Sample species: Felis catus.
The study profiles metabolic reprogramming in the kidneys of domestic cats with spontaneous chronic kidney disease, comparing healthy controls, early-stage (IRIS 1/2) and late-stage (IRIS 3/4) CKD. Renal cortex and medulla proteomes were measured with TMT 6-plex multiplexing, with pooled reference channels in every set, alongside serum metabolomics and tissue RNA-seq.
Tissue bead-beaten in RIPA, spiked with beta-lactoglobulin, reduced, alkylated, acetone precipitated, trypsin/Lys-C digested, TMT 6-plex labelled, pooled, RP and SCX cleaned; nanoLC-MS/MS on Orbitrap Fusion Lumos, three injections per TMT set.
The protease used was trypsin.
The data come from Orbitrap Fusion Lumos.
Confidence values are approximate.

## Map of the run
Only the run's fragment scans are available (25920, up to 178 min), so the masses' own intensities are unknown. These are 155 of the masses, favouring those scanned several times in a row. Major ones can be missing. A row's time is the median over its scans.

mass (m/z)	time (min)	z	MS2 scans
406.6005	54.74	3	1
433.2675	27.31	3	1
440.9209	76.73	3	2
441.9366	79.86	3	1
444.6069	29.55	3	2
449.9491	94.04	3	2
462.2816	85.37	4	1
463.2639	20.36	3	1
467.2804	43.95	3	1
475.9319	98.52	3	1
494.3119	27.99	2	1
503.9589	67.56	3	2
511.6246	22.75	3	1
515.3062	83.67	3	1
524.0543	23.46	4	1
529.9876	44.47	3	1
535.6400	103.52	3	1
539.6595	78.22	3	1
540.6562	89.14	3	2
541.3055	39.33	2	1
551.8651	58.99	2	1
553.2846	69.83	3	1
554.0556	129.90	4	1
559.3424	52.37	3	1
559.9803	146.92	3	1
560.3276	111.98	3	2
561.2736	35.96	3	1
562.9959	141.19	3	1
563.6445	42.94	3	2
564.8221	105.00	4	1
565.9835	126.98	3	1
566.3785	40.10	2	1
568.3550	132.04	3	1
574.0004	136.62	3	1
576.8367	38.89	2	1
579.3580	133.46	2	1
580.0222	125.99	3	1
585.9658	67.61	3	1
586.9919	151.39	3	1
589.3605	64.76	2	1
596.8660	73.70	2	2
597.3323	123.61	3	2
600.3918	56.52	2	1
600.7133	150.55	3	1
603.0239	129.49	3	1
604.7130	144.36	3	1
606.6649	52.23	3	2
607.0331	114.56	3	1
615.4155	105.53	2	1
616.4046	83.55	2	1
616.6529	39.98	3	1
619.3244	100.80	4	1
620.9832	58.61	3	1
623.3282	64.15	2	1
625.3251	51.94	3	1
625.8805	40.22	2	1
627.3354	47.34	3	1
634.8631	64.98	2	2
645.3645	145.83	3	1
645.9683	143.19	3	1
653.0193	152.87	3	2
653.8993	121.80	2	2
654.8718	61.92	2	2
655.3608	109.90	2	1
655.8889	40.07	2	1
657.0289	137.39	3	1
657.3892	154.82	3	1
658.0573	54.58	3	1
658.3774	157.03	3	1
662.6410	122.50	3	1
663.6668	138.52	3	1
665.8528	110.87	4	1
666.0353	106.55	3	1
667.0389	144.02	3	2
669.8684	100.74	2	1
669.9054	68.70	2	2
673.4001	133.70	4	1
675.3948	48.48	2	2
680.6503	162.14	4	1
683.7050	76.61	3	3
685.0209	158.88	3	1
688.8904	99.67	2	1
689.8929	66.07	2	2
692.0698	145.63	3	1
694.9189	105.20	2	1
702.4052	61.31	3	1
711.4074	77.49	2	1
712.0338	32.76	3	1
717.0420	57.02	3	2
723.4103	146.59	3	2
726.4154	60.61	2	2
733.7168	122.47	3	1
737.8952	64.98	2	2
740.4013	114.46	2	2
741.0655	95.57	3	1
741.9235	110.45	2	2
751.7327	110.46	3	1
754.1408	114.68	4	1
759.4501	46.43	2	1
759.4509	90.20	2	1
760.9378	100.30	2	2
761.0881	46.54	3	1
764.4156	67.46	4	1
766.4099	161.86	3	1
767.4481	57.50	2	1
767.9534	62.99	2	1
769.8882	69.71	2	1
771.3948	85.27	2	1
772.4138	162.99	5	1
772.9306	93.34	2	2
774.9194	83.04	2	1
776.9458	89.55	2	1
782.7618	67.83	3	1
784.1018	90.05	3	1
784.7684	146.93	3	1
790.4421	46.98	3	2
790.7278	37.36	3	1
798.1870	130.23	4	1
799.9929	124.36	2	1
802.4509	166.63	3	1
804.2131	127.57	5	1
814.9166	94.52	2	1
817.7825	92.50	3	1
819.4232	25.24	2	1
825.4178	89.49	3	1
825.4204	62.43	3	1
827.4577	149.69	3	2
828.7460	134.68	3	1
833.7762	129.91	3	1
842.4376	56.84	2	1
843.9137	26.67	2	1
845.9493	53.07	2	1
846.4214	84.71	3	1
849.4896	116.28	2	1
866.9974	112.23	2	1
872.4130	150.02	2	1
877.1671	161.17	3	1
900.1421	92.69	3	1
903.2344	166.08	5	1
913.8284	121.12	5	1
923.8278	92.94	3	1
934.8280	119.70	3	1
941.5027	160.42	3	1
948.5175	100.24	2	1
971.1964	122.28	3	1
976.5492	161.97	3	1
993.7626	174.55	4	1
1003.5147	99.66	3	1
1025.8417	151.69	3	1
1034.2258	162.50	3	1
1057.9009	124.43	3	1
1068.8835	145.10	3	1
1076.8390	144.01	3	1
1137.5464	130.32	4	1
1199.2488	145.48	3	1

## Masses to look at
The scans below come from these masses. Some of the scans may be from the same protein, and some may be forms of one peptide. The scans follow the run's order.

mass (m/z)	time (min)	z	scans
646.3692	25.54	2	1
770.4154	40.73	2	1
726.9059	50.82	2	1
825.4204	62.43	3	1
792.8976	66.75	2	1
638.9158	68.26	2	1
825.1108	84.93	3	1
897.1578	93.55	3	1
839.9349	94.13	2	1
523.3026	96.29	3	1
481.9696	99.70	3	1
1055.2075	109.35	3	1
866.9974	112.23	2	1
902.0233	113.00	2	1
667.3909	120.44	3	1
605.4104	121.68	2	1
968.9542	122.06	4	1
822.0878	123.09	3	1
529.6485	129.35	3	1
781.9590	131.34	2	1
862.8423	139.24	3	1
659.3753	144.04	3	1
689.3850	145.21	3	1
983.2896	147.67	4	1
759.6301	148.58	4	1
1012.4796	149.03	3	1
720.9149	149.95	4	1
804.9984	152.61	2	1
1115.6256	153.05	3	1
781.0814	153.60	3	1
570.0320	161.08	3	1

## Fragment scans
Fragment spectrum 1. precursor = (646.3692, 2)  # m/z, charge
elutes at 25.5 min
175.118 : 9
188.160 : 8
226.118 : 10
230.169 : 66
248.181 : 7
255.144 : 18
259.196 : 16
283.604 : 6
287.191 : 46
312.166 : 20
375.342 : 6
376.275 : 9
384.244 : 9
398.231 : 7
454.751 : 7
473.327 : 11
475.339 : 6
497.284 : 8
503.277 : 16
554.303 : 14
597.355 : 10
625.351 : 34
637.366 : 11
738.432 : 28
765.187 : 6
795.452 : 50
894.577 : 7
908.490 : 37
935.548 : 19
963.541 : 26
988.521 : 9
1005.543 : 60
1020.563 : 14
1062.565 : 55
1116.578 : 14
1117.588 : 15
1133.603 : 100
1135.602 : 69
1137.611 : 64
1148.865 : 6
Assignments: nothing assigned
Possible sequences: no peptide assigned

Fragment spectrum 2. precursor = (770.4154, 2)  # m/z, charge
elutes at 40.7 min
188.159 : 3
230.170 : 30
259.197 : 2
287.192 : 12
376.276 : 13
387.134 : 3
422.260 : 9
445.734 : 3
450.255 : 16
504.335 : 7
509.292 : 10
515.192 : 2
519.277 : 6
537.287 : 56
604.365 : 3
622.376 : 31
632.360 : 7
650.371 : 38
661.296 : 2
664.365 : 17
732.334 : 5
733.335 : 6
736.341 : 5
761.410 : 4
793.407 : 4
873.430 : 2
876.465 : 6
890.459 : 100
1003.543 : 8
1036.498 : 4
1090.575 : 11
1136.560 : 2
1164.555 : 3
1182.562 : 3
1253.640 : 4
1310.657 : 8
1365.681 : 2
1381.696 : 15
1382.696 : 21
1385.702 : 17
Assignments: 376.28 -> y1 | 504.34 -> y2 | 664.37 -> y3 | 793.41 -> y4 | 890.46 -> y5 | 445.73 -> y5(2+) | 1003.54 -> y6 | 1090.58 -> y7 | 1253.64 -> y8 | 287.19 -> b1 | 450.26 -> b2 | 537.29 -> b3 | 650.37 -> b4 | 876.47 -> b6 | 1036.50 -> b7 | 1164.56 -> b8 | 873.43 -> y5-NH3 | 519.28 -> b3-H2O | 632.36 -> b4-H2O | 259.20 -> a1 | 422.26 -> a2 | 509.29 -> a3 | 622.38 -> a4 | 1136.56 -> a8 | 761.41 -> p-H2O(2+) | 387.13 -> int PEC(+57.02) | 515.19 -> int PEC(+57.02)Q | 230.17 -> intact tag
Possible sequences: {"(+229.16)-GYSIPEC(+57.02)QK(+229.16)": "99%"}

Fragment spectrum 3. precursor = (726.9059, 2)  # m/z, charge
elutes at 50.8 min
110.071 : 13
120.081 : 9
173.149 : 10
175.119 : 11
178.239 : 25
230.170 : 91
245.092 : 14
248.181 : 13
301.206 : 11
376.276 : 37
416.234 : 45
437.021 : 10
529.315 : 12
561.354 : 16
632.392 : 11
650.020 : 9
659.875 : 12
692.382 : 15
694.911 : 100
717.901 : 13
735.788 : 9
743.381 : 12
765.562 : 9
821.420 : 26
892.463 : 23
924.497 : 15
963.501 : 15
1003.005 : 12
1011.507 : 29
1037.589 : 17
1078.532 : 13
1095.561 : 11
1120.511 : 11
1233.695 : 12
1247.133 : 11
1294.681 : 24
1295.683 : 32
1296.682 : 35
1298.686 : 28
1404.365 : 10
Assignments: 376.28 -> y1 | 561.35 -> y3 | 632.39 -> y4 | 924.50 -> y6 | 1037.59 -> y7 | 301.21 -> b1 | 416.23 -> b2 | 529.32 -> b3 | 692.38 -> b4 | 821.42 -> b5 | 892.46 -> b6 | 963.50 -> b7 | 717.90 -> p-H2O(2+) | 230.17 -> intact tag
Possible sequences: {"(+229.16)-ADLYEAANK(+229.16)": "99%"}

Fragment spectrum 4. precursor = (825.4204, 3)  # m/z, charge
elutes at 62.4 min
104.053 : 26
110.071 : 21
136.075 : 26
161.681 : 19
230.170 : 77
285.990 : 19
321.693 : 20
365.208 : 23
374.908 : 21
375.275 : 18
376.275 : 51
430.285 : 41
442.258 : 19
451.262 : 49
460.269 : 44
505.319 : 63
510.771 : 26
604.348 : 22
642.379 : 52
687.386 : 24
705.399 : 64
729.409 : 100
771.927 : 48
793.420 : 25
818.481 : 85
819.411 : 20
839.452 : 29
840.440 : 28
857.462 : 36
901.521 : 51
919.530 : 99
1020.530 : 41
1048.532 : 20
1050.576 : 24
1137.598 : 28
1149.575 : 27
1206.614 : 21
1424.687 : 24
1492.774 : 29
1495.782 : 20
Assignments: 376.28 -> y1 | 505.32 -> y2 | 642.38 -> y3 | 321.69 -> y3(2+) | 729.41 -> y4 | 365.21 -> y4(2+) | 857.46 -> y5 | 1020.53 -> y6 | 510.77 -> y6(2+) | 1149.58 -> y7 | 1424.69 -> y10 | 430.29 -> b2 | 604.35 -> b4 | 705.40 -> b5 | 818.48 -> b6 | 919.53 -> b7 | 1050.58 -> b8 | 1137.60 -> b9 | 839.45 -> y5-H2O | 840.44 -> y5-NH3 | 687.39 -> b5-H2O | 901.52 -> b7-H2O | 1206.61 -> b10-H2O | 819.41 -> p-H2O(3+) | 104.05 -> Imm-M | 110.07 -> Imm-H | 136.08 -> Imm-Y | 230.17 -> intact tag
Possible sequences: {"(+229.16)-SLSSTLTMSSTEYQSHEK(+229.16)": "99%"}

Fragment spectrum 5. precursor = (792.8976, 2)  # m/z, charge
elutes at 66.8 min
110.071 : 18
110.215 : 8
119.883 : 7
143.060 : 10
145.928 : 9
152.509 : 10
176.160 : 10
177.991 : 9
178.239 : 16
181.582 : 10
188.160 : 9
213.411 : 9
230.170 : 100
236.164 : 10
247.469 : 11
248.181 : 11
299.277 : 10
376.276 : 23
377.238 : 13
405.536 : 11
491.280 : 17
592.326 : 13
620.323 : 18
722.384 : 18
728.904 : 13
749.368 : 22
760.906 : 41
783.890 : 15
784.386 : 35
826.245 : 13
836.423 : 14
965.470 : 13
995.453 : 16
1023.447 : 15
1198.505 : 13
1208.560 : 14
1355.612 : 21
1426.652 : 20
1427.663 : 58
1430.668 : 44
Assignments: 376.28 -> y1 | 722.38 -> y3 | 836.42 -> y4 | 965.47 -> y5 | 1208.56 -> y7 | 377.24 -> b1 | 491.28 -> b2 | 620.32 -> b3 | 749.37 -> b4 | 1023.45 -> b6 | 592.33 -> a3 | 783.89 -> p-H2O(2+) | 784.39 -> p-NH3(2+) | 230.17 -> intact tag
Possible sequences: {"(+229.16)-FNEENC(+57.02)WK(+229.16)": "99%"}

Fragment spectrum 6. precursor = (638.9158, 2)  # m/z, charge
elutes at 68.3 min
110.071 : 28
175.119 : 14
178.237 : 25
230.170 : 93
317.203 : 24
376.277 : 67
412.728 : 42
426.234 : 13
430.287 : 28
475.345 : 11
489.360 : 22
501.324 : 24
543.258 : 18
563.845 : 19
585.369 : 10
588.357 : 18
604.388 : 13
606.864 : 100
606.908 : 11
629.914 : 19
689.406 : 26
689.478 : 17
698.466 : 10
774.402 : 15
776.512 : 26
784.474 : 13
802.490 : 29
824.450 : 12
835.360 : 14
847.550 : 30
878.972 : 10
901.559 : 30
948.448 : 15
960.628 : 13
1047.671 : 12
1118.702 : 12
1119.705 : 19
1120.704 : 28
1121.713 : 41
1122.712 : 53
Assignments: 376.28 -> y1 | 475.35 -> y2 | 689.48 -> y4 | 776.51 -> y5 | 847.55 -> y6 | 960.63 -> y7 | 317.20 -> b1 | 430.29 -> b2 | 501.32 -> b3 | 588.36 -> b4 | 689.41 -> b5 | 802.49 -> b6 | 901.56 -> b7 | 784.47 -> b6-H2O | 629.91 -> p-H2O(2+) | 230.17 -> intact tag
Possible sequences: {"(+229.16)-SLASTLVK(+229.16)": "99%"}

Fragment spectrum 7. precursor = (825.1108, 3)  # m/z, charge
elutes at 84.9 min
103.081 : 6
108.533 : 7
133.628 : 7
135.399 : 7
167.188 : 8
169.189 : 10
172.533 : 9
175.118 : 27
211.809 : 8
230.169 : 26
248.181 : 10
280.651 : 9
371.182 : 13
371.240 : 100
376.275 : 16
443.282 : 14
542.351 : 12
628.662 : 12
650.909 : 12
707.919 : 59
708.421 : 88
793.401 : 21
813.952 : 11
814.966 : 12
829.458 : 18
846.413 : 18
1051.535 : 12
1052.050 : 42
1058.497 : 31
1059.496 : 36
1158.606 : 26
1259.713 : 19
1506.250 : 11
Assignments: nothing assigned
Possible sequences: none found
Several fragments fit a peptide of similar m/z: (+229.16)-GGVVSEALK(+229.16)DPDVC(+57.02)TDPVR, charge 3, m/z 824.78; its peaks: 175.12 -> y1 | 371.24 -> y3 | 443.28 -> b3 | 542.35 -> b4 | 829.46 -> b7 | 846.41 -> y7 | 1058.50 -> y9

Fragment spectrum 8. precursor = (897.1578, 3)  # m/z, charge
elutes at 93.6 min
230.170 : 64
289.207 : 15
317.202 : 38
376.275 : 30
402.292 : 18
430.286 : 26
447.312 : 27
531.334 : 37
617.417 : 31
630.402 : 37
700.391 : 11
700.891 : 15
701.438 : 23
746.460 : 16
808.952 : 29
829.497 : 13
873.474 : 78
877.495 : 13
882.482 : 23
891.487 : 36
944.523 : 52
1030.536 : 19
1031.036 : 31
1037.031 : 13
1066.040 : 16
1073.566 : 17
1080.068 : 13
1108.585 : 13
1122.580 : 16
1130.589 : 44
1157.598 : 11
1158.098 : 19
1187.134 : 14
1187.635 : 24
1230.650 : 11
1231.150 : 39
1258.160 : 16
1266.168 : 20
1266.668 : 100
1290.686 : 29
Assignments: 376.28 -> y1 | 447.31 -> y2 | 617.42 -> y4 | 746.46 -> y5 | 877.50 -> y6 | 1290.69 -> y10 | 808.95 -> y13(2+) | 873.47 -> y14(2+) | 1030.54 -> y17(2+) | 1080.07 -> y18(2+) | 1187.13 -> y20(2+) | 317.20 -> b1 | 430.29 -> b2 | 531.33 -> b3 | 630.40 -> b4 | 701.44 -> b5 | 829.50 -> b6 | 944.52 -> b7 | 1073.57 -> b8 | 1130.59 -> b9 | 700.39 -> b11(2+) | 1037.03 -> b17(2+) | 1157.60 -> b20(2+) | 289.21 -> a1 | 402.29 -> a2 | 891.49 -> p-NH3(3+) | 230.17 -> intact tag | 700.89 -> b11(2+)+i | 1031.04 -> y17(2+)+i | 1158.10 -> b20(2+)+i | 1187.64 -> y20(2+)+i
Possible sequences: {"(+229.16)-SITVAQDEGIRPNTTMEGLAK(+229.16)": "99%"}

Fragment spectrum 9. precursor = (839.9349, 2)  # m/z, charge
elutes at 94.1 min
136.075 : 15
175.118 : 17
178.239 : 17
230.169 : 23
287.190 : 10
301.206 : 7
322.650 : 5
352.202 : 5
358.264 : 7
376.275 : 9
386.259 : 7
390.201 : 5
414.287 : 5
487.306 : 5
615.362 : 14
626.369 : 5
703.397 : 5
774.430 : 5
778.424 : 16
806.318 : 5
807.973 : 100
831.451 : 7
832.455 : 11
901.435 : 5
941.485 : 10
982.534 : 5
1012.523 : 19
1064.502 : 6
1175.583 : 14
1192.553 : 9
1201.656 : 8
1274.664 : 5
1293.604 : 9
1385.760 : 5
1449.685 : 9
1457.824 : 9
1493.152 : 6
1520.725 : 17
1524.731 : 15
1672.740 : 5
Assignments: 175.12 -> y1 | 901.44 -> y7 | 1064.50 -> y8 | 1192.55 -> y9 | 1293.60 -> y10 | 287.19 -> b1 | 386.26 -> b2 | 487.31 -> b3 | 615.36 -> b4 | 778.42 -> b5 | 941.49 -> b6 | 1012.52 -> b7 | 1175.58 -> b8 | 1274.66 -> b9 | 358.26 -> a2 | 136.08 -> Imm-Y | 230.17 -> intact tag
Possible sequences: {"(+229.16)-GVTQYYAYVTER": "99%"}

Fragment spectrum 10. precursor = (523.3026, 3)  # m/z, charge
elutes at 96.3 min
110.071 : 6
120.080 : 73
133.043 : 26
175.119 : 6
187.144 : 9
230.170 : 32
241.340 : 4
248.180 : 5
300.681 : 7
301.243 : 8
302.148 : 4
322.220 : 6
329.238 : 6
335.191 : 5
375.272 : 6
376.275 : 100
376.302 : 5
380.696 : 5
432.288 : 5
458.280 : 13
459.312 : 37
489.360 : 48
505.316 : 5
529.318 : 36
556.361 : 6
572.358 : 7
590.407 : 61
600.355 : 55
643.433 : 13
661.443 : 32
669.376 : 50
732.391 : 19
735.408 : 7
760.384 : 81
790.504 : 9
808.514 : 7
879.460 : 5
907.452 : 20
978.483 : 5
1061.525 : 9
Assignments: 376.28 -> y1 | 489.36 -> y2 | 590.41 -> y3 | 661.44 -> y4 | 808.51 -> y5 | 329.24 -> b1 | 458.28 -> b2 | 529.32 -> b3 | 600.36 -> b4 | 760.38 -> b5 | 907.45 -> b6 | 978.48 -> b7 | 643.43 -> y4-H2O | 322.22 -> y4-H2O(2+) | 790.50 -> y5-H2O | 1061.53 -> b8-H2O | 301.24 -> a1 | 572.36 -> a4 | 732.39 -> a5 | 879.46 -> a6 | 120.08 -> Imm-F | 133.04 -> Imm-C(cam) | 230.17 -> intact tag
Possible sequences: {"(+229.16)-VEAAC(+57.02)FATIK(+229.16)": "99%"}

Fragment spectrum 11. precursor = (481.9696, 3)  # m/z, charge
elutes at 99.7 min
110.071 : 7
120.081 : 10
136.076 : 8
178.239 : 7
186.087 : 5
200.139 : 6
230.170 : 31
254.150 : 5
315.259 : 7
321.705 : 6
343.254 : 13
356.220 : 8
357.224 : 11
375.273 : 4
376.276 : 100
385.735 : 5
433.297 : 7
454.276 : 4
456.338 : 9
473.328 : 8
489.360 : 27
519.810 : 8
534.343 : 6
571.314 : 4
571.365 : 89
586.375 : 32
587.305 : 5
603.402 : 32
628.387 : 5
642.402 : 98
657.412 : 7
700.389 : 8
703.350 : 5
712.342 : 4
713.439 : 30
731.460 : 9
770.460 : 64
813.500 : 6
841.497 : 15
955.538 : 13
Assignments: 376.28 -> y1 | 489.36 -> y2 | 603.40 -> y3 | 731.46 -> y5 | 343.25 -> b1 | 456.34 -> b2 | 571.37 -> b3 | 642.40 -> b4 | 713.44 -> b5 | 770.46 -> b6 | 841.50 -> b7 | 955.54 -> b8 | 586.38 -> y3-NH3 | 657.41 -> y4-NH3 | 315.26 -> a1 | 813.50 -> a7 | 186.09 -> int AN | 230.17 -> intact tag
Possible sequences: {"(+229.16)-LLDAAGANLK(+229.16)": "99%"}

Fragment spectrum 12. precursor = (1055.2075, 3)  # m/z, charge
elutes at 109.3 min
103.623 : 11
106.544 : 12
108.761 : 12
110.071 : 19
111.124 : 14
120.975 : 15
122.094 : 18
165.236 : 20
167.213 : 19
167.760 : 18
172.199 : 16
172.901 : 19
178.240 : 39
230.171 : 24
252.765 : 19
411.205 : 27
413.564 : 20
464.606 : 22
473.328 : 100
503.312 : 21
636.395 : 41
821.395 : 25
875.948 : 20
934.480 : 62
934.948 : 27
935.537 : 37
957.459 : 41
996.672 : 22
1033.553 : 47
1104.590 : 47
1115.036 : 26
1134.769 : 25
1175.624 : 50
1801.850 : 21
Assignments: 473.33 -> y2 | 636.40 -> y3 | 935.54 -> y6 | 821.40 -> b6 | 934.48 -> b7 | 1033.55 -> b8 | 1104.59 -> b9 | 1175.62 -> b10 | 957.46 -> b18(2+) | 1115.04 -> b21(2+) | 110.07 -> Imm-H | 230.17 -> intact tag
Possible sequences: {"(+229.16)-EGGQYGLVAAC(+57.02)AAGGQGHAMIVEAYPK(+229.16)": "90%"}

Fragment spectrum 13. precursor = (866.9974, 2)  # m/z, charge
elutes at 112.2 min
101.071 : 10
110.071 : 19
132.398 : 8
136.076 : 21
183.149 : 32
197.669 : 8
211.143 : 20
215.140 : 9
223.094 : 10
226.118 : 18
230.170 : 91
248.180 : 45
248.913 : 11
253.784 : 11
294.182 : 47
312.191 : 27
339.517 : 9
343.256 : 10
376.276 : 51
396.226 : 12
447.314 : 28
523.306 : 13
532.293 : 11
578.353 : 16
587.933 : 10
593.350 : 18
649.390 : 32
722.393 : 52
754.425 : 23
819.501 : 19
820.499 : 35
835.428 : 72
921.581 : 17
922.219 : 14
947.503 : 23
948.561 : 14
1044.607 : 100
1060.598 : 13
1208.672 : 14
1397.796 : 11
Assignments: nothing assigned
Possible sequences: no reliable match

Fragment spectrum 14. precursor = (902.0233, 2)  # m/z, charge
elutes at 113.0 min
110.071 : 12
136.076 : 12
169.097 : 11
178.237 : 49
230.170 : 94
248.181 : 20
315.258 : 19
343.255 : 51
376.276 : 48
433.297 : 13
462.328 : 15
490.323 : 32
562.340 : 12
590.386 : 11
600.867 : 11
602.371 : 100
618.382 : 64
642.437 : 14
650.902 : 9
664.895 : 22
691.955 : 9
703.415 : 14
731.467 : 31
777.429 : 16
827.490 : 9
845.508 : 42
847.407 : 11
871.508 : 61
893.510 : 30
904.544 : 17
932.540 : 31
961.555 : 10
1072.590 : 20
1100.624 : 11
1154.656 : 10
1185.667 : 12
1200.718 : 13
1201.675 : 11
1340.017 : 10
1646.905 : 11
Assignments: 376.28 -> y1 | 602.37 -> y3 | 703.42 -> y4 | 871.51 -> y6 | 1072.59 -> y8 | 1185.67 -> y9 | 343.26 -> b1 | 490.32 -> b2 | 618.38 -> b3 | 731.47 -> b4 | 845.51 -> b5 | 932.54 -> b6 | 1100.62 -> b8 | 1201.68 -> b9 | 315.26 -> a1 | 462.33 -> a2 | 590.39 -> a3 | 904.54 -> a6 | 893.51 -> p-NH3(2+) | 169.10 -> int PA | 230.17 -> intact tag
Possible sequences: {"(+229.16)-LFQLNSPATPEK(+229.16)": "99%"}

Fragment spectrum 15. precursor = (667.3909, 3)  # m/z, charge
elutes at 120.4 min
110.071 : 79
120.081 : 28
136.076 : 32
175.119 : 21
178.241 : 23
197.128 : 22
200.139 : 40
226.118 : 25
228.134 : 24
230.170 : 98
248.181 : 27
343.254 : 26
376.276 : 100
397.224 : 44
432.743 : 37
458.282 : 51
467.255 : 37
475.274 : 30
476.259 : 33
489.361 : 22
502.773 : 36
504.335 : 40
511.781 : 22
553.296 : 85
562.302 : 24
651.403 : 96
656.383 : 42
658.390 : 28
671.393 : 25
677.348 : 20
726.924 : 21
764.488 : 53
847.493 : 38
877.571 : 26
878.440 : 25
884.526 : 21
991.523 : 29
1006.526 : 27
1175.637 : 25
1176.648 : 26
Assignments: 376.28 -> y1 | 504.34 -> y2 | 651.40 -> y3 | 764.49 -> y4 | 877.57 -> y5 | 343.25 -> b1 | 458.28 -> b2 | 656.38 -> b4 | 397.22 -> b5(2+) | 432.74 -> b6(2+) | 476.26 -> b7(2+) | 511.78 -> b8(2+) | 562.30 -> b9(2+) | 467.26 -> b7-H2O(2+) | 502.77 -> b8-H2O(2+) | 553.30 -> b9-H2O(2+) | 110.07 -> Imm-H | 120.08 -> Imm-F | 230.17 -> intact tag
Possible sequences: {"(+229.16)-LDPTHASATLLFQK(+229.16)": "99%"}

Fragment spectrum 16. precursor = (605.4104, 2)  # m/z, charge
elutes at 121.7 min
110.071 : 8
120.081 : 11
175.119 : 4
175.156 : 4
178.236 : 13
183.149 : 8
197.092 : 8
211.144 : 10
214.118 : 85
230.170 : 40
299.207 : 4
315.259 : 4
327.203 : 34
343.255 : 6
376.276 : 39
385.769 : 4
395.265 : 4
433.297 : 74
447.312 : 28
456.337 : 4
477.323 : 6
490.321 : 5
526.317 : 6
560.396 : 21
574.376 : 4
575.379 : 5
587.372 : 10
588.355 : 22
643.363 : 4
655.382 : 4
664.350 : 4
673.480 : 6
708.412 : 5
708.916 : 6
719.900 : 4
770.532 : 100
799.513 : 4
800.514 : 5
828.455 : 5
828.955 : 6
Assignments: nothing assigned
Possible sequences: no reliable match

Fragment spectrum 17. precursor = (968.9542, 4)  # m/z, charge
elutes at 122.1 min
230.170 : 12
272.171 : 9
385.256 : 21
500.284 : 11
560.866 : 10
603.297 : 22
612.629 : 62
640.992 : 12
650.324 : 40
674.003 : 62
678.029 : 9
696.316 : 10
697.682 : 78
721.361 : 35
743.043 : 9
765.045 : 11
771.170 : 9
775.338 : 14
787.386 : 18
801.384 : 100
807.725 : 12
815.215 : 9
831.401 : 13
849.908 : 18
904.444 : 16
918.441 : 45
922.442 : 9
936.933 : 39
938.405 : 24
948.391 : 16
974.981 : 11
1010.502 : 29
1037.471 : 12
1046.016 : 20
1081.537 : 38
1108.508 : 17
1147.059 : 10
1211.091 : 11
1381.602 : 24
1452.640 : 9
Assignments: 272.17 -> y2 | 385.26 -> y3 | 500.28 -> y4 | 775.34 -> y6 | 938.41 -> y7 | 1037.47 -> y8 | 1108.51 -> y9 | 1381.60 -> y12 | 1452.64 -> y13 | 948.39 -> b6 | 696.32 -> b10(2+) | 801.38 -> b12(2+) | 849.91 -> b13(2+) | 918.44 -> b14(2+) | 612.63 -> b14(3+) | 974.98 -> b15(2+) | 650.32 -> b15(3+) | 1010.50 -> b16(2+) | 674.00 -> b16(3+) | 1046.02 -> b17(2+) | 697.68 -> b17(3+) | 1081.54 -> b18(2+) | 721.36 -> b18(3+) | 1147.06 -> b19(2+) | 765.05 -> b19(3+) | 1211.09 -> b20(2+) | 807.73 -> b20(3+) | 831.40 -> b21(3+) | 922.44 -> b24(3+) | 230.17 -> intact tag
Possible sequences: {"(+229.16)-GQC(+57.02)EEDMVGRPLPHLAAAMQASGEAVYC(+57.02)DDIPR": "99%"}

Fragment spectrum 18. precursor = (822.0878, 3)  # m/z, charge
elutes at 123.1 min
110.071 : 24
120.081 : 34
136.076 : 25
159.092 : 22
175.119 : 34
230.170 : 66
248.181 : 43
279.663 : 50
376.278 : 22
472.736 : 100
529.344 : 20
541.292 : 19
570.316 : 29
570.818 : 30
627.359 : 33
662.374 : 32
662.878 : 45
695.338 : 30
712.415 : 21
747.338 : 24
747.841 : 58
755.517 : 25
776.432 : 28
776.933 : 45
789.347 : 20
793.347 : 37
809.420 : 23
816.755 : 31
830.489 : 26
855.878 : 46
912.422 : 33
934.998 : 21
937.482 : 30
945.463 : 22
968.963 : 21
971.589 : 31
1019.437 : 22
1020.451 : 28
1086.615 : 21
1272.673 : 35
Assignments: 175.12 -> y1 | 529.34 -> y4 | 755.52 -> y6 | 971.59 -> y8 | 1086.62 -> y9 | 1272.67 -> y11 | 279.66 -> b3(2+) | 472.74 -> b7(2+) | 747.34 -> b12(2+) | 945.46 -> y17-NH3(2+) | 541.29 -> b3-NH3 | 120.08 -> Imm-F | 230.17 -> intact tag
Possible sequences: {"(+229.16)-GRDPSSDTFGEDSELLLQIR": "90%"}

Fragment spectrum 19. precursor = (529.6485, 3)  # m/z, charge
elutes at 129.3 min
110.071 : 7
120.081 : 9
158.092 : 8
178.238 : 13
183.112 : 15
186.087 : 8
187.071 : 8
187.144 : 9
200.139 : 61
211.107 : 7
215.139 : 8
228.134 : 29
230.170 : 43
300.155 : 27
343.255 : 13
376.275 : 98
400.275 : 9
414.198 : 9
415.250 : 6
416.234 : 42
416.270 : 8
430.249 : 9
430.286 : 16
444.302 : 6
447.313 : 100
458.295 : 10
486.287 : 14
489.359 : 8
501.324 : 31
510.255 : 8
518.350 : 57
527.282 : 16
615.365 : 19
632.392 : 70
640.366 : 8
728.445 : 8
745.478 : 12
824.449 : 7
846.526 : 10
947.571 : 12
Assignments: 376.28 -> y1 | 447.31 -> y2 | 518.35 -> y3 | 632.39 -> y4 | 745.48 -> y5 | 846.53 -> y6 | 947.57 -> y7 | 228.13 -> b2 | 414.20 -> b4 | 527.28 -> b5 | 640.37 -> b6 | 430.29 -> y2-NH3 | 501.32 -> y3-NH3 | 615.37 -> y4-NH3 | 728.45 -> y5-NH3 | 415.25 -> y6-NH3(2+) | 211.11 -> b2-NH3 | 510.26 -> b5-NH3 | 824.45 -> b8-H2O | 200.14 -> a2 | 158.09 -> int NA-CO | 186.09 -> int NA | 187.07 -> int GE | 187.14 -> int IT-CO | 215.14 -> int IT | 300.16 -> int LGE | 230.17 -> intact tag
Possible sequences: {"NLGELITTLNAAK(+229.16)": "99%"}

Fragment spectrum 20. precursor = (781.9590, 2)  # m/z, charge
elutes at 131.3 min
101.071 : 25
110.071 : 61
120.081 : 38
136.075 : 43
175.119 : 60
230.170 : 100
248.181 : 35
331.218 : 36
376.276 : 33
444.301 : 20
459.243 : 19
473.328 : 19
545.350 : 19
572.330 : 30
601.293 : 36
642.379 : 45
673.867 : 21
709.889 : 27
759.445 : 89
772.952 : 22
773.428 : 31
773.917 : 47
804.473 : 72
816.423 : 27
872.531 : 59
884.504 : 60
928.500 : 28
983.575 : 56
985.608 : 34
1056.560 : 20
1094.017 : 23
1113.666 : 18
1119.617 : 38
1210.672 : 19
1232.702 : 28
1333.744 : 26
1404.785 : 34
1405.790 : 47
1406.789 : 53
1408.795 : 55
Assignments: 175.12 -> y1 | 804.47 -> y6 | 1119.62 -> y9 | 1232.70 -> y10 | 331.22 -> b1 | 444.30 -> b2 | 545.35 -> b3 | 759.45 -> b5 | 872.53 -> b6 | 985.61 -> b7 | 1113.67 -> b8 | 772.95 -> p-H2O(2+) | 101.07 -> Imm-Q | 120.08 -> Imm-F | 230.17 -> intact tag
Possible sequences: {"(+229.16)-TLTVDLIQFQR": "99%"}

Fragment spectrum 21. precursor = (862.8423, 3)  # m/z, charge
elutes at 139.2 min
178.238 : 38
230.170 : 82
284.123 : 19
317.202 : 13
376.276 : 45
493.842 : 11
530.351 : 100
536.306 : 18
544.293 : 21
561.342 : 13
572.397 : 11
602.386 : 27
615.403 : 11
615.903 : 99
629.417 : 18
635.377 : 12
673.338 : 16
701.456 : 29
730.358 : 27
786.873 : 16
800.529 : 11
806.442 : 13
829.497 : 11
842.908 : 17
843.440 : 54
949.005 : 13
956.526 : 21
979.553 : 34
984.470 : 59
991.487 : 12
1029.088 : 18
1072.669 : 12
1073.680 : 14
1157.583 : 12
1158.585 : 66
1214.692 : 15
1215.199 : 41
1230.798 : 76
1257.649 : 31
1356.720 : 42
Assignments: 376.28 -> y1 | 530.35 -> y3 | 629.42 -> y4 | 493.84 -> y5(2+) | 1230.80 -> y7 | 615.90 -> y7(2+) | 544.29 -> b3 | 673.34 -> b4 | 730.36 -> b5 | 843.44 -> b6 | 956.53 -> b7 | 1158.59 -> b9 | 1257.65 -> b10 | 1356.72 -> b11 | 979.55 -> b14(2+) | 1029.09 -> b15(2+) | 602.39 -> int PFK(+229.16) | 701.46 -> int VPFK(+229.16) | 230.17 -> intact tag
Possible sequences: {"(+229.16)-AQDEGLLSDVVPFK(+229.16)VPGK(+229.16)": "99%"}

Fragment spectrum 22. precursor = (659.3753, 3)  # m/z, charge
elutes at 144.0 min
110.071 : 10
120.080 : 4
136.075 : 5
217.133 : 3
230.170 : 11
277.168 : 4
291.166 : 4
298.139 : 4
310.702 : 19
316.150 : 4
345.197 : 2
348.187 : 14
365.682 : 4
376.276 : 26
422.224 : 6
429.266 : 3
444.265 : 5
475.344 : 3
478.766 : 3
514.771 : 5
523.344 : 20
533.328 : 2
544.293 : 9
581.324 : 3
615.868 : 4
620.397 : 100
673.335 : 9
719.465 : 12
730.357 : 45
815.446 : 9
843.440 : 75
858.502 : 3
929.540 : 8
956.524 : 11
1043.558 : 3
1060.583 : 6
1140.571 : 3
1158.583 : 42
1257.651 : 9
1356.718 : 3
Against scan 21, this peptide measures about 610.40 Da lighter. Shared peaks include scan 21's b4, b5, b6, b7, b9, b10, b11 and y1. Moved by the same mass, divided by the ion's charge: that scan's y7 to 620.40 (y3 here), y7(2+) to 310.70 (y3(2+) here).
Assignments: 376.28 -> y1 | 523.34 -> y2 | 620.40 -> y3 | 310.70 -> y3(2+) | 719.47 -> y4 | 429.27 -> b2 | 544.29 -> b3 | 673.34 -> b4 | 730.36 -> b5 | 843.44 -> b6 | 956.52 -> b7 | 1043.56 -> b8 | 1158.58 -> b9 | 1257.65 -> b10 | 1356.72 -> b11 | 1140.57 -> b9-H2O | 815.45 -> a6 | 298.14 -> int LSD-H2O | 316.15 -> int LSD | 120.08 -> Imm-F | 230.17 -> intact tag
Possible sequences: {"(+229.16)-AQDEGLLSDVVPFK(+229.16)": "99%"}

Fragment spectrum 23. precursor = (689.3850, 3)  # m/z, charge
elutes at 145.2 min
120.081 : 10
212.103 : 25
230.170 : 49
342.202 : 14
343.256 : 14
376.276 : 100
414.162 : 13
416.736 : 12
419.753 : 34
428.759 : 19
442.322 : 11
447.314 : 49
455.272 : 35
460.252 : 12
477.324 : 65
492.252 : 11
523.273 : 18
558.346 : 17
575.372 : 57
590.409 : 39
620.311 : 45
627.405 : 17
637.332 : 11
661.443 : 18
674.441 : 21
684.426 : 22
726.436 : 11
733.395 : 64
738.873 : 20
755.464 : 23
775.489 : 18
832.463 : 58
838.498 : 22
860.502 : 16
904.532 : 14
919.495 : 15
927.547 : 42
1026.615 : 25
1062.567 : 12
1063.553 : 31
Assignments: 376.28 -> y1 | 477.32 -> y2 | 590.41 -> y3 | 661.44 -> y4 | 775.49 -> y5 | 904.53 -> y6 | 492.25 -> b2 | 620.31 -> b3 | 733.40 -> b4 | 832.46 -> b5 | 919.50 -> b6 | 1063.55 -> b8 | 230.17 -> intact tag
Possible sequences: {"(+229.16)-MMQLVSSGVENALTK(+229.16)": "99%"}

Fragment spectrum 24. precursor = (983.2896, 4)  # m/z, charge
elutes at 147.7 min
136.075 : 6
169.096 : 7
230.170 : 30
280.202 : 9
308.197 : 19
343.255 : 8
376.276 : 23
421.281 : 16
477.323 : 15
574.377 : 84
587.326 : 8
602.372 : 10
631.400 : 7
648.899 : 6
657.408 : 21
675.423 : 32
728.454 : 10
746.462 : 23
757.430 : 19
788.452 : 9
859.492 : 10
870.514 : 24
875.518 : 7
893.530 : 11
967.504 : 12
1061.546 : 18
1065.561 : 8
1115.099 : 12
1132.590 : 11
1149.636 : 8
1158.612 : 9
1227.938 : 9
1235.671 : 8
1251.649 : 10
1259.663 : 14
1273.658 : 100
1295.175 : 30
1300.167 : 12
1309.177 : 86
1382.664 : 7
Assignments: 376.28 -> y1 | 477.32 -> y2 | 574.38 -> y3 | 675.42 -> y4 | 746.46 -> y5 | 893.53 -> y6 | 657.41 -> y10(2+) | 343.26 -> b1 | 602.37 -> b4 | 788.45 -> b5 | 859.49 -> b6 | 1061.55 -> b8 | 1132.59 -> b9 | 967.50 -> b16(2+) | 1065.56 -> b18(2+) | 1115.10 -> b19(2+) | 1158.61 -> b20(2+) | 1273.66 -> b22(2+) | 1309.18 -> b23(2+) | 728.45 -> y5-H2O | 875.52 -> y6-H2O | 648.90 -> y10-NH3(2+) | 1300.17 -> b23-H2O(2+) | 169.10 -> int AP | 308.20 -> int PPI | 421.28 -> int PPII | 136.08 -> Imm-Y | 230.17 -> intact tag
Possible sequences: {"(+229.16)-LTGTWASDAYSPQGLRPVVSTEAPPIIFATPTK(+229.16)": "99%"}

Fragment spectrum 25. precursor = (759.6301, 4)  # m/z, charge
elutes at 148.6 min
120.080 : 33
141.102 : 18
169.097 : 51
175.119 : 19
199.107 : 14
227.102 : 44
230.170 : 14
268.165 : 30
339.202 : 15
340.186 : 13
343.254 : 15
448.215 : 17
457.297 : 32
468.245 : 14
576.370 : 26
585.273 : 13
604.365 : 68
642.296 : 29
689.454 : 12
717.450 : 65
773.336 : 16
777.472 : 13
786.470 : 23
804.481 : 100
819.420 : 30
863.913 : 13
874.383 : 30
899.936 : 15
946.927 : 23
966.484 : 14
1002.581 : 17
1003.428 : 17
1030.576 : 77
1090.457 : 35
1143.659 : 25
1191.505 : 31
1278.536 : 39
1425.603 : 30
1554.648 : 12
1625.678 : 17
Assignments: 175.12 -> y1 | 448.22 -> y4 | 585.27 -> y5 | 642.30 -> y6 | 773.34 -> y7 | 874.38 -> y8 | 1003.43 -> y9 | 1090.46 -> y10 | 1191.51 -> y11 | 1278.54 -> y12 | 1425.60 -> y13 | 1554.65 -> y14 | 1625.68 -> y15 | 946.93 -> y18(2+) | 343.25 -> b1 | 457.30 -> b2 | 604.37 -> b3 | 717.45 -> b4 | 804.48 -> b5 | 1030.58 -> b7 | 1143.66 -> b8 | 786.47 -> b5-H2O | 576.37 -> a3 | 689.45 -> a4 | 1002.58 -> a7 | 141.10 -> int PA-CO | 169.10 -> int PA | 199.11 -> int PE-CO | 227.10 -> int PE | 268.17 -> int PAV | 339.20 -> int PAVA | 340.19 -> int PEL | 468.25 -> int PAVAE | 120.08 -> Imm-F | 230.17 -> intact tag
Possible sequences: {"(+229.16)-LNFLSPELPAVAEFSTSETMGHSADR": "99%"}

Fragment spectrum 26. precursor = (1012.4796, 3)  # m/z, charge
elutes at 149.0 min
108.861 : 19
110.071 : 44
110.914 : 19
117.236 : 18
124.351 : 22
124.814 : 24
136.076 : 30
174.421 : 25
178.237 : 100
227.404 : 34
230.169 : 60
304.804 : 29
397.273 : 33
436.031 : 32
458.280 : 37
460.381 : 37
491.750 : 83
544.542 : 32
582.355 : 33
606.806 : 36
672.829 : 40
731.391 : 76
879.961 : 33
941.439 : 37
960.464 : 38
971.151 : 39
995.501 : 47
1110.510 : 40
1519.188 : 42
Assignments: 995.50 -> y8 | 458.28 -> b2 | 731.39 -> b4 | 491.75 -> b6(2+) | 672.83 -> b9(2+) | 606.81 -> b8-H2O(2+) | 110.07 -> Imm-H | 136.08 -> Imm-Y | 230.17 -> intact tag
Possible sequences: {"(+229.16)-LDWSHNFTNM(+15.99)LGYTDAQFTELMR": "90%"}

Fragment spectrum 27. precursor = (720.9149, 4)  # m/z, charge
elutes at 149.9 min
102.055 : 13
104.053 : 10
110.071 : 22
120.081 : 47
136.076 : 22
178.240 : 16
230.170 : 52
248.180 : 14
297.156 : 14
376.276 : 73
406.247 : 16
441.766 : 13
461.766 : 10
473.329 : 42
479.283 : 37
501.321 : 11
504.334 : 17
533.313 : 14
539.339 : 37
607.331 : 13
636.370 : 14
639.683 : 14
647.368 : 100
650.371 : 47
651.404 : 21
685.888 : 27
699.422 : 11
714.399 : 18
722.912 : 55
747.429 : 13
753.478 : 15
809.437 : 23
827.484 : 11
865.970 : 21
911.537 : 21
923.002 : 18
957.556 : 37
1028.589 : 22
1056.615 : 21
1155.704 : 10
Assignments: nothing assigned
Possible sequences: unassigned

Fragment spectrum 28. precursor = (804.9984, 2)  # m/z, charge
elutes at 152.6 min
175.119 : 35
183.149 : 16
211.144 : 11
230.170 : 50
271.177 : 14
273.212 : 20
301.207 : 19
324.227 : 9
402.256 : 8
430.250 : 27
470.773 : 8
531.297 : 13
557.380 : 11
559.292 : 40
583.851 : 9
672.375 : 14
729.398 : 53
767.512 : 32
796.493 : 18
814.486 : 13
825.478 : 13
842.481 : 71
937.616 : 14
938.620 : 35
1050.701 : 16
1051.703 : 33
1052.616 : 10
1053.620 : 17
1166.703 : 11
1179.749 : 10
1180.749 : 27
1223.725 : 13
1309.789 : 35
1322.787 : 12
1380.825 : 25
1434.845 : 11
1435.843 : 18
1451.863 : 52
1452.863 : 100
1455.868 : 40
Assignments: 175.12 -> y1 | 557.38 -> y5 | 767.51 -> y7 | 937.62 -> y9 | 1050.70 -> y10 | 1179.75 -> y11 | 301.21 -> b1 | 430.25 -> b2 | 559.29 -> b3 | 672.38 -> b4 | 729.40 -> b5 | 842.48 -> b6 | 1052.62 -> b8 | 271.18 -> y2-NH3 | 273.21 -> a1 | 402.26 -> a2 | 531.30 -> a3 | 814.49 -> a6 | 183.15 -> int LP-CO | 211.14 -> int LP | 324.23 -> int LPI | 230.17 -> intact tag
Possible sequences: {"(+229.16)-AEELGLPILGVLR": "99%"}

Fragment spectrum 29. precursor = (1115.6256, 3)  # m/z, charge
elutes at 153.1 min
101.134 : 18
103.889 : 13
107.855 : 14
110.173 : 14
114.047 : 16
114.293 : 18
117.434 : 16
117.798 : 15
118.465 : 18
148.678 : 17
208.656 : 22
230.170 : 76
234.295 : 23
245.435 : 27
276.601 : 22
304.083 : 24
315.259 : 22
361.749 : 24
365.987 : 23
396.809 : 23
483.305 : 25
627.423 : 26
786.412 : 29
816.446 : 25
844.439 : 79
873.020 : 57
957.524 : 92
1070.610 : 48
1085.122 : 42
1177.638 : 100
Assignments: 1177.64 -> y11 | 873.02 -> y14(2+) | 844.44 -> b5 | 957.52 -> b6 | 1070.61 -> b7 | 315.26 -> a1 | 816.45 -> a5 | 230.17 -> intact tag
Possible sequences: {"(+229.16)-IGEWELIQESSVPLK(+229.16)PLFGPGYTGIR": "60%"}

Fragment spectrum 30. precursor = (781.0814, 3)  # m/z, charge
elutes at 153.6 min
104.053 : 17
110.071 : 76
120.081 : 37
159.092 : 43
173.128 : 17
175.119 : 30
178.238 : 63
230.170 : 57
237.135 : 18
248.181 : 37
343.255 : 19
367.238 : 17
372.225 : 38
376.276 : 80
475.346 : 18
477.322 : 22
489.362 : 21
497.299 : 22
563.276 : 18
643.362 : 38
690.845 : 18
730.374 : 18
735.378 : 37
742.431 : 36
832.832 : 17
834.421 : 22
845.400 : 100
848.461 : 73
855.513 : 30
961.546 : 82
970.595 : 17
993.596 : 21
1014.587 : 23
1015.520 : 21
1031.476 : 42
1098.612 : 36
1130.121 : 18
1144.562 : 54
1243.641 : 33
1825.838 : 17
Assignments: 175.12 -> y1 | 735.38 -> y6 | 848.46 -> y7 | 961.55 -> y8 | 1098.61 -> y9 | 730.37 -> b4 | 845.40 -> b5 | 1031.48 -> b6 | 1144.56 -> b7 | 1243.64 -> b8 | 690.85 -> b9(2+) | 237.14 -> int VH | 110.07 -> Imm-H | 159.09 -> Imm-W | 230.17 -> intact tag
Possible sequences: {"(+229.16)-QWADDWLVHLISPNVYR": "99%"}

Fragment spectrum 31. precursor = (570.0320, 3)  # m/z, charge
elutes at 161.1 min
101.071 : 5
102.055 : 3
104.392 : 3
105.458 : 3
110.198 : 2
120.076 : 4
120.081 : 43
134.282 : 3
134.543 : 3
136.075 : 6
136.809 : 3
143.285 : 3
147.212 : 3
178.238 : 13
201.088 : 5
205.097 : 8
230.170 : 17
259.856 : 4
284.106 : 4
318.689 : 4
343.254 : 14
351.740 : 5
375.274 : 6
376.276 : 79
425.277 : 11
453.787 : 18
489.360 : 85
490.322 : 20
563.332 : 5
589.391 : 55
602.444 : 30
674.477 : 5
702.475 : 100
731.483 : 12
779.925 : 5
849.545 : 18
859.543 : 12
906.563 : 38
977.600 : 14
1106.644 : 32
Assignments: 376.28 -> y1 | 489.36 -> y2 | 602.44 -> y3 | 731.48 -> y4 | 859.54 -> y6 | 343.25 -> b1 | 490.32 -> b2 | 589.39 -> b3 | 702.48 -> b4 | 849.55 -> b5 | 906.56 -> b6 | 977.60 -> b7 | 1106.64 -> b8 | 674.48 -> a4 | 201.09 -> int AE | 205.10 -> int FG | 102.06 -> Imm-E | 120.08 -> Imm-F | 230.17 -> intact tag
Possible sequences: {"(+229.16)-LFVLFGAEILK(+229.16)": "99%"}

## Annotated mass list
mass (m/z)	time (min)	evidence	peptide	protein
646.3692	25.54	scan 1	unknown	-
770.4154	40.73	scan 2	(+229.16)-GYSIPEC(+57.02)QK(+229.16)	Citrate synthase (A0ABI7ZYG6)
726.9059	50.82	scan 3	(+229.16)-ADLYEAANK(+229.16)	PTGES2
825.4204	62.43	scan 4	(+229.16)-SLSSTLTMSSTEYQSHEK(+229.16)	Ig kappa chain (A0A291NH05)
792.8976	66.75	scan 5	(+229.16)-FNEENC(+57.02)WK(+229.16)	XDH
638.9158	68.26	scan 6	(+229.16)-SLASTLVK(+229.16)	Ig kappa chain (A0A291NH05)
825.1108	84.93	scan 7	unknown	-
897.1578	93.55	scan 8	(+229.16)-SITVAQDEGIRPNTTMEGLAK(+229.16)	ACAA1
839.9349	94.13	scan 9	(+229.16)-GVTQYYAYVTER	DDX6
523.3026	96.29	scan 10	(+229.16)-VEAAC(+57.02)FATIK(+229.16)	IDH3A
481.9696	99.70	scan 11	(+229.16)-LLDAAGANLK(+229.16)	GRHPR
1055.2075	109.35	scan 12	(+229.16)-EGGQYGLVAAC(+57.02)AAGGQGHAMIVEAYPK(+229.16)	HADHB
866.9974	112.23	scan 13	unknown	-
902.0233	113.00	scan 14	(+229.16)-LFQLNSPATPEK(+229.16)	XDH
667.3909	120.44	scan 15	(+229.16)-LDPTHASATLLFQK(+229.16)	XDH
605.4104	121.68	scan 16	unknown	-
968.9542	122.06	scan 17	(+229.16)-GQC(+57.02)EEDMVGRPLPHLAAAMQASGEAVYC(+57.02)DDIPR	XDH
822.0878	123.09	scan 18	(+229.16)-GRDPSSDTFGEDSELLLQIR	SAE1
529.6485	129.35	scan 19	NLGELITTLNAAK(+229.16)	USP5
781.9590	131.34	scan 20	(+229.16)-TLTVDLIQFQR	CPT2
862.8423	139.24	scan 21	(+229.16)-AQDEGLLSDVVPFK(+229.16)VPGK(+229.16)	HADHB
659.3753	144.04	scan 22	(+229.16)-AQDEGLLSDVVPFK(+229.16)	HADHB
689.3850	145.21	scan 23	(+229.16)-MMQLVSSGVENALTK(+229.16)	PLIN2
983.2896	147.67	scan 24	(+229.16)-LTGTWASDAYSPQGLRPVVSTEAPPIIFATPTK(+229.16)	COX7A2L
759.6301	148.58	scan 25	(+229.16)-LNFLSPELPAVAEFSTSETMGHSADR	HADHB
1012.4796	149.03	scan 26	(+229.16)-LDWSHNFTNM(+15.99)LGYTDAQFTELMR	Citrate synthase (A0ABI7ZYG6)
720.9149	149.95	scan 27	unknown	-
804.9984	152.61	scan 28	(+229.16)-AEELGLPILGVLR	ACAA1
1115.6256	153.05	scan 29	(+229.16)-IGEWELIQESSVPLK(+229.16)PLFGPGYTGIR (uncertain)	USP5, if the peptide is right
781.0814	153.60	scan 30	(+229.16)-QWADDWLVHLISPNVYR	PTGES2
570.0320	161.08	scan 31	(+229.16)-LFVLFGAEILK(+229.16)	TALDO1

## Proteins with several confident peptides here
- Scans 2 and 26: 2 peptides of Citrate synthase (CS, A0ABI7ZYG6). These scans cover residues 109-117 and 248-270 of its 480 residues.
- Scans 3 and 30: 2 peptides of Prostaglandin E synthase 2 (PTGES2, A0ABI7YMA4). These scans cover residues 233-249 and 302-310 of its 372 residues.
- Scans 4 and 6: 2 peptides of Ig kappa chain (A0A291NH05). These scans cover residues 199-216 and 225-232 of its 242 residues.
- Scans 5, 14, 15 and 17: 4 peptides of Xanthine dehydrogenase/oxidase (XDH, Q9MYW6). These scans cover residues 537-550, 565-597, 986-993 and 1292-1303 of its 1331 residues.
- Scans 8 and 28: 2 peptides of Acetyl-CoA acyltransferase 1 (ACAA1, A0ABI7WP67). These scans cover residues 241-261 and 295-307 of its 426 residues.
- Scans 12, 21, 22 and 25: 4 peptides of Trifunctional enzyme subunit beta, mitochondrial (HADHB, A0ABI7XL76). These scans cover residues 239-264, 290-307 and 483-509 of its 509 residues.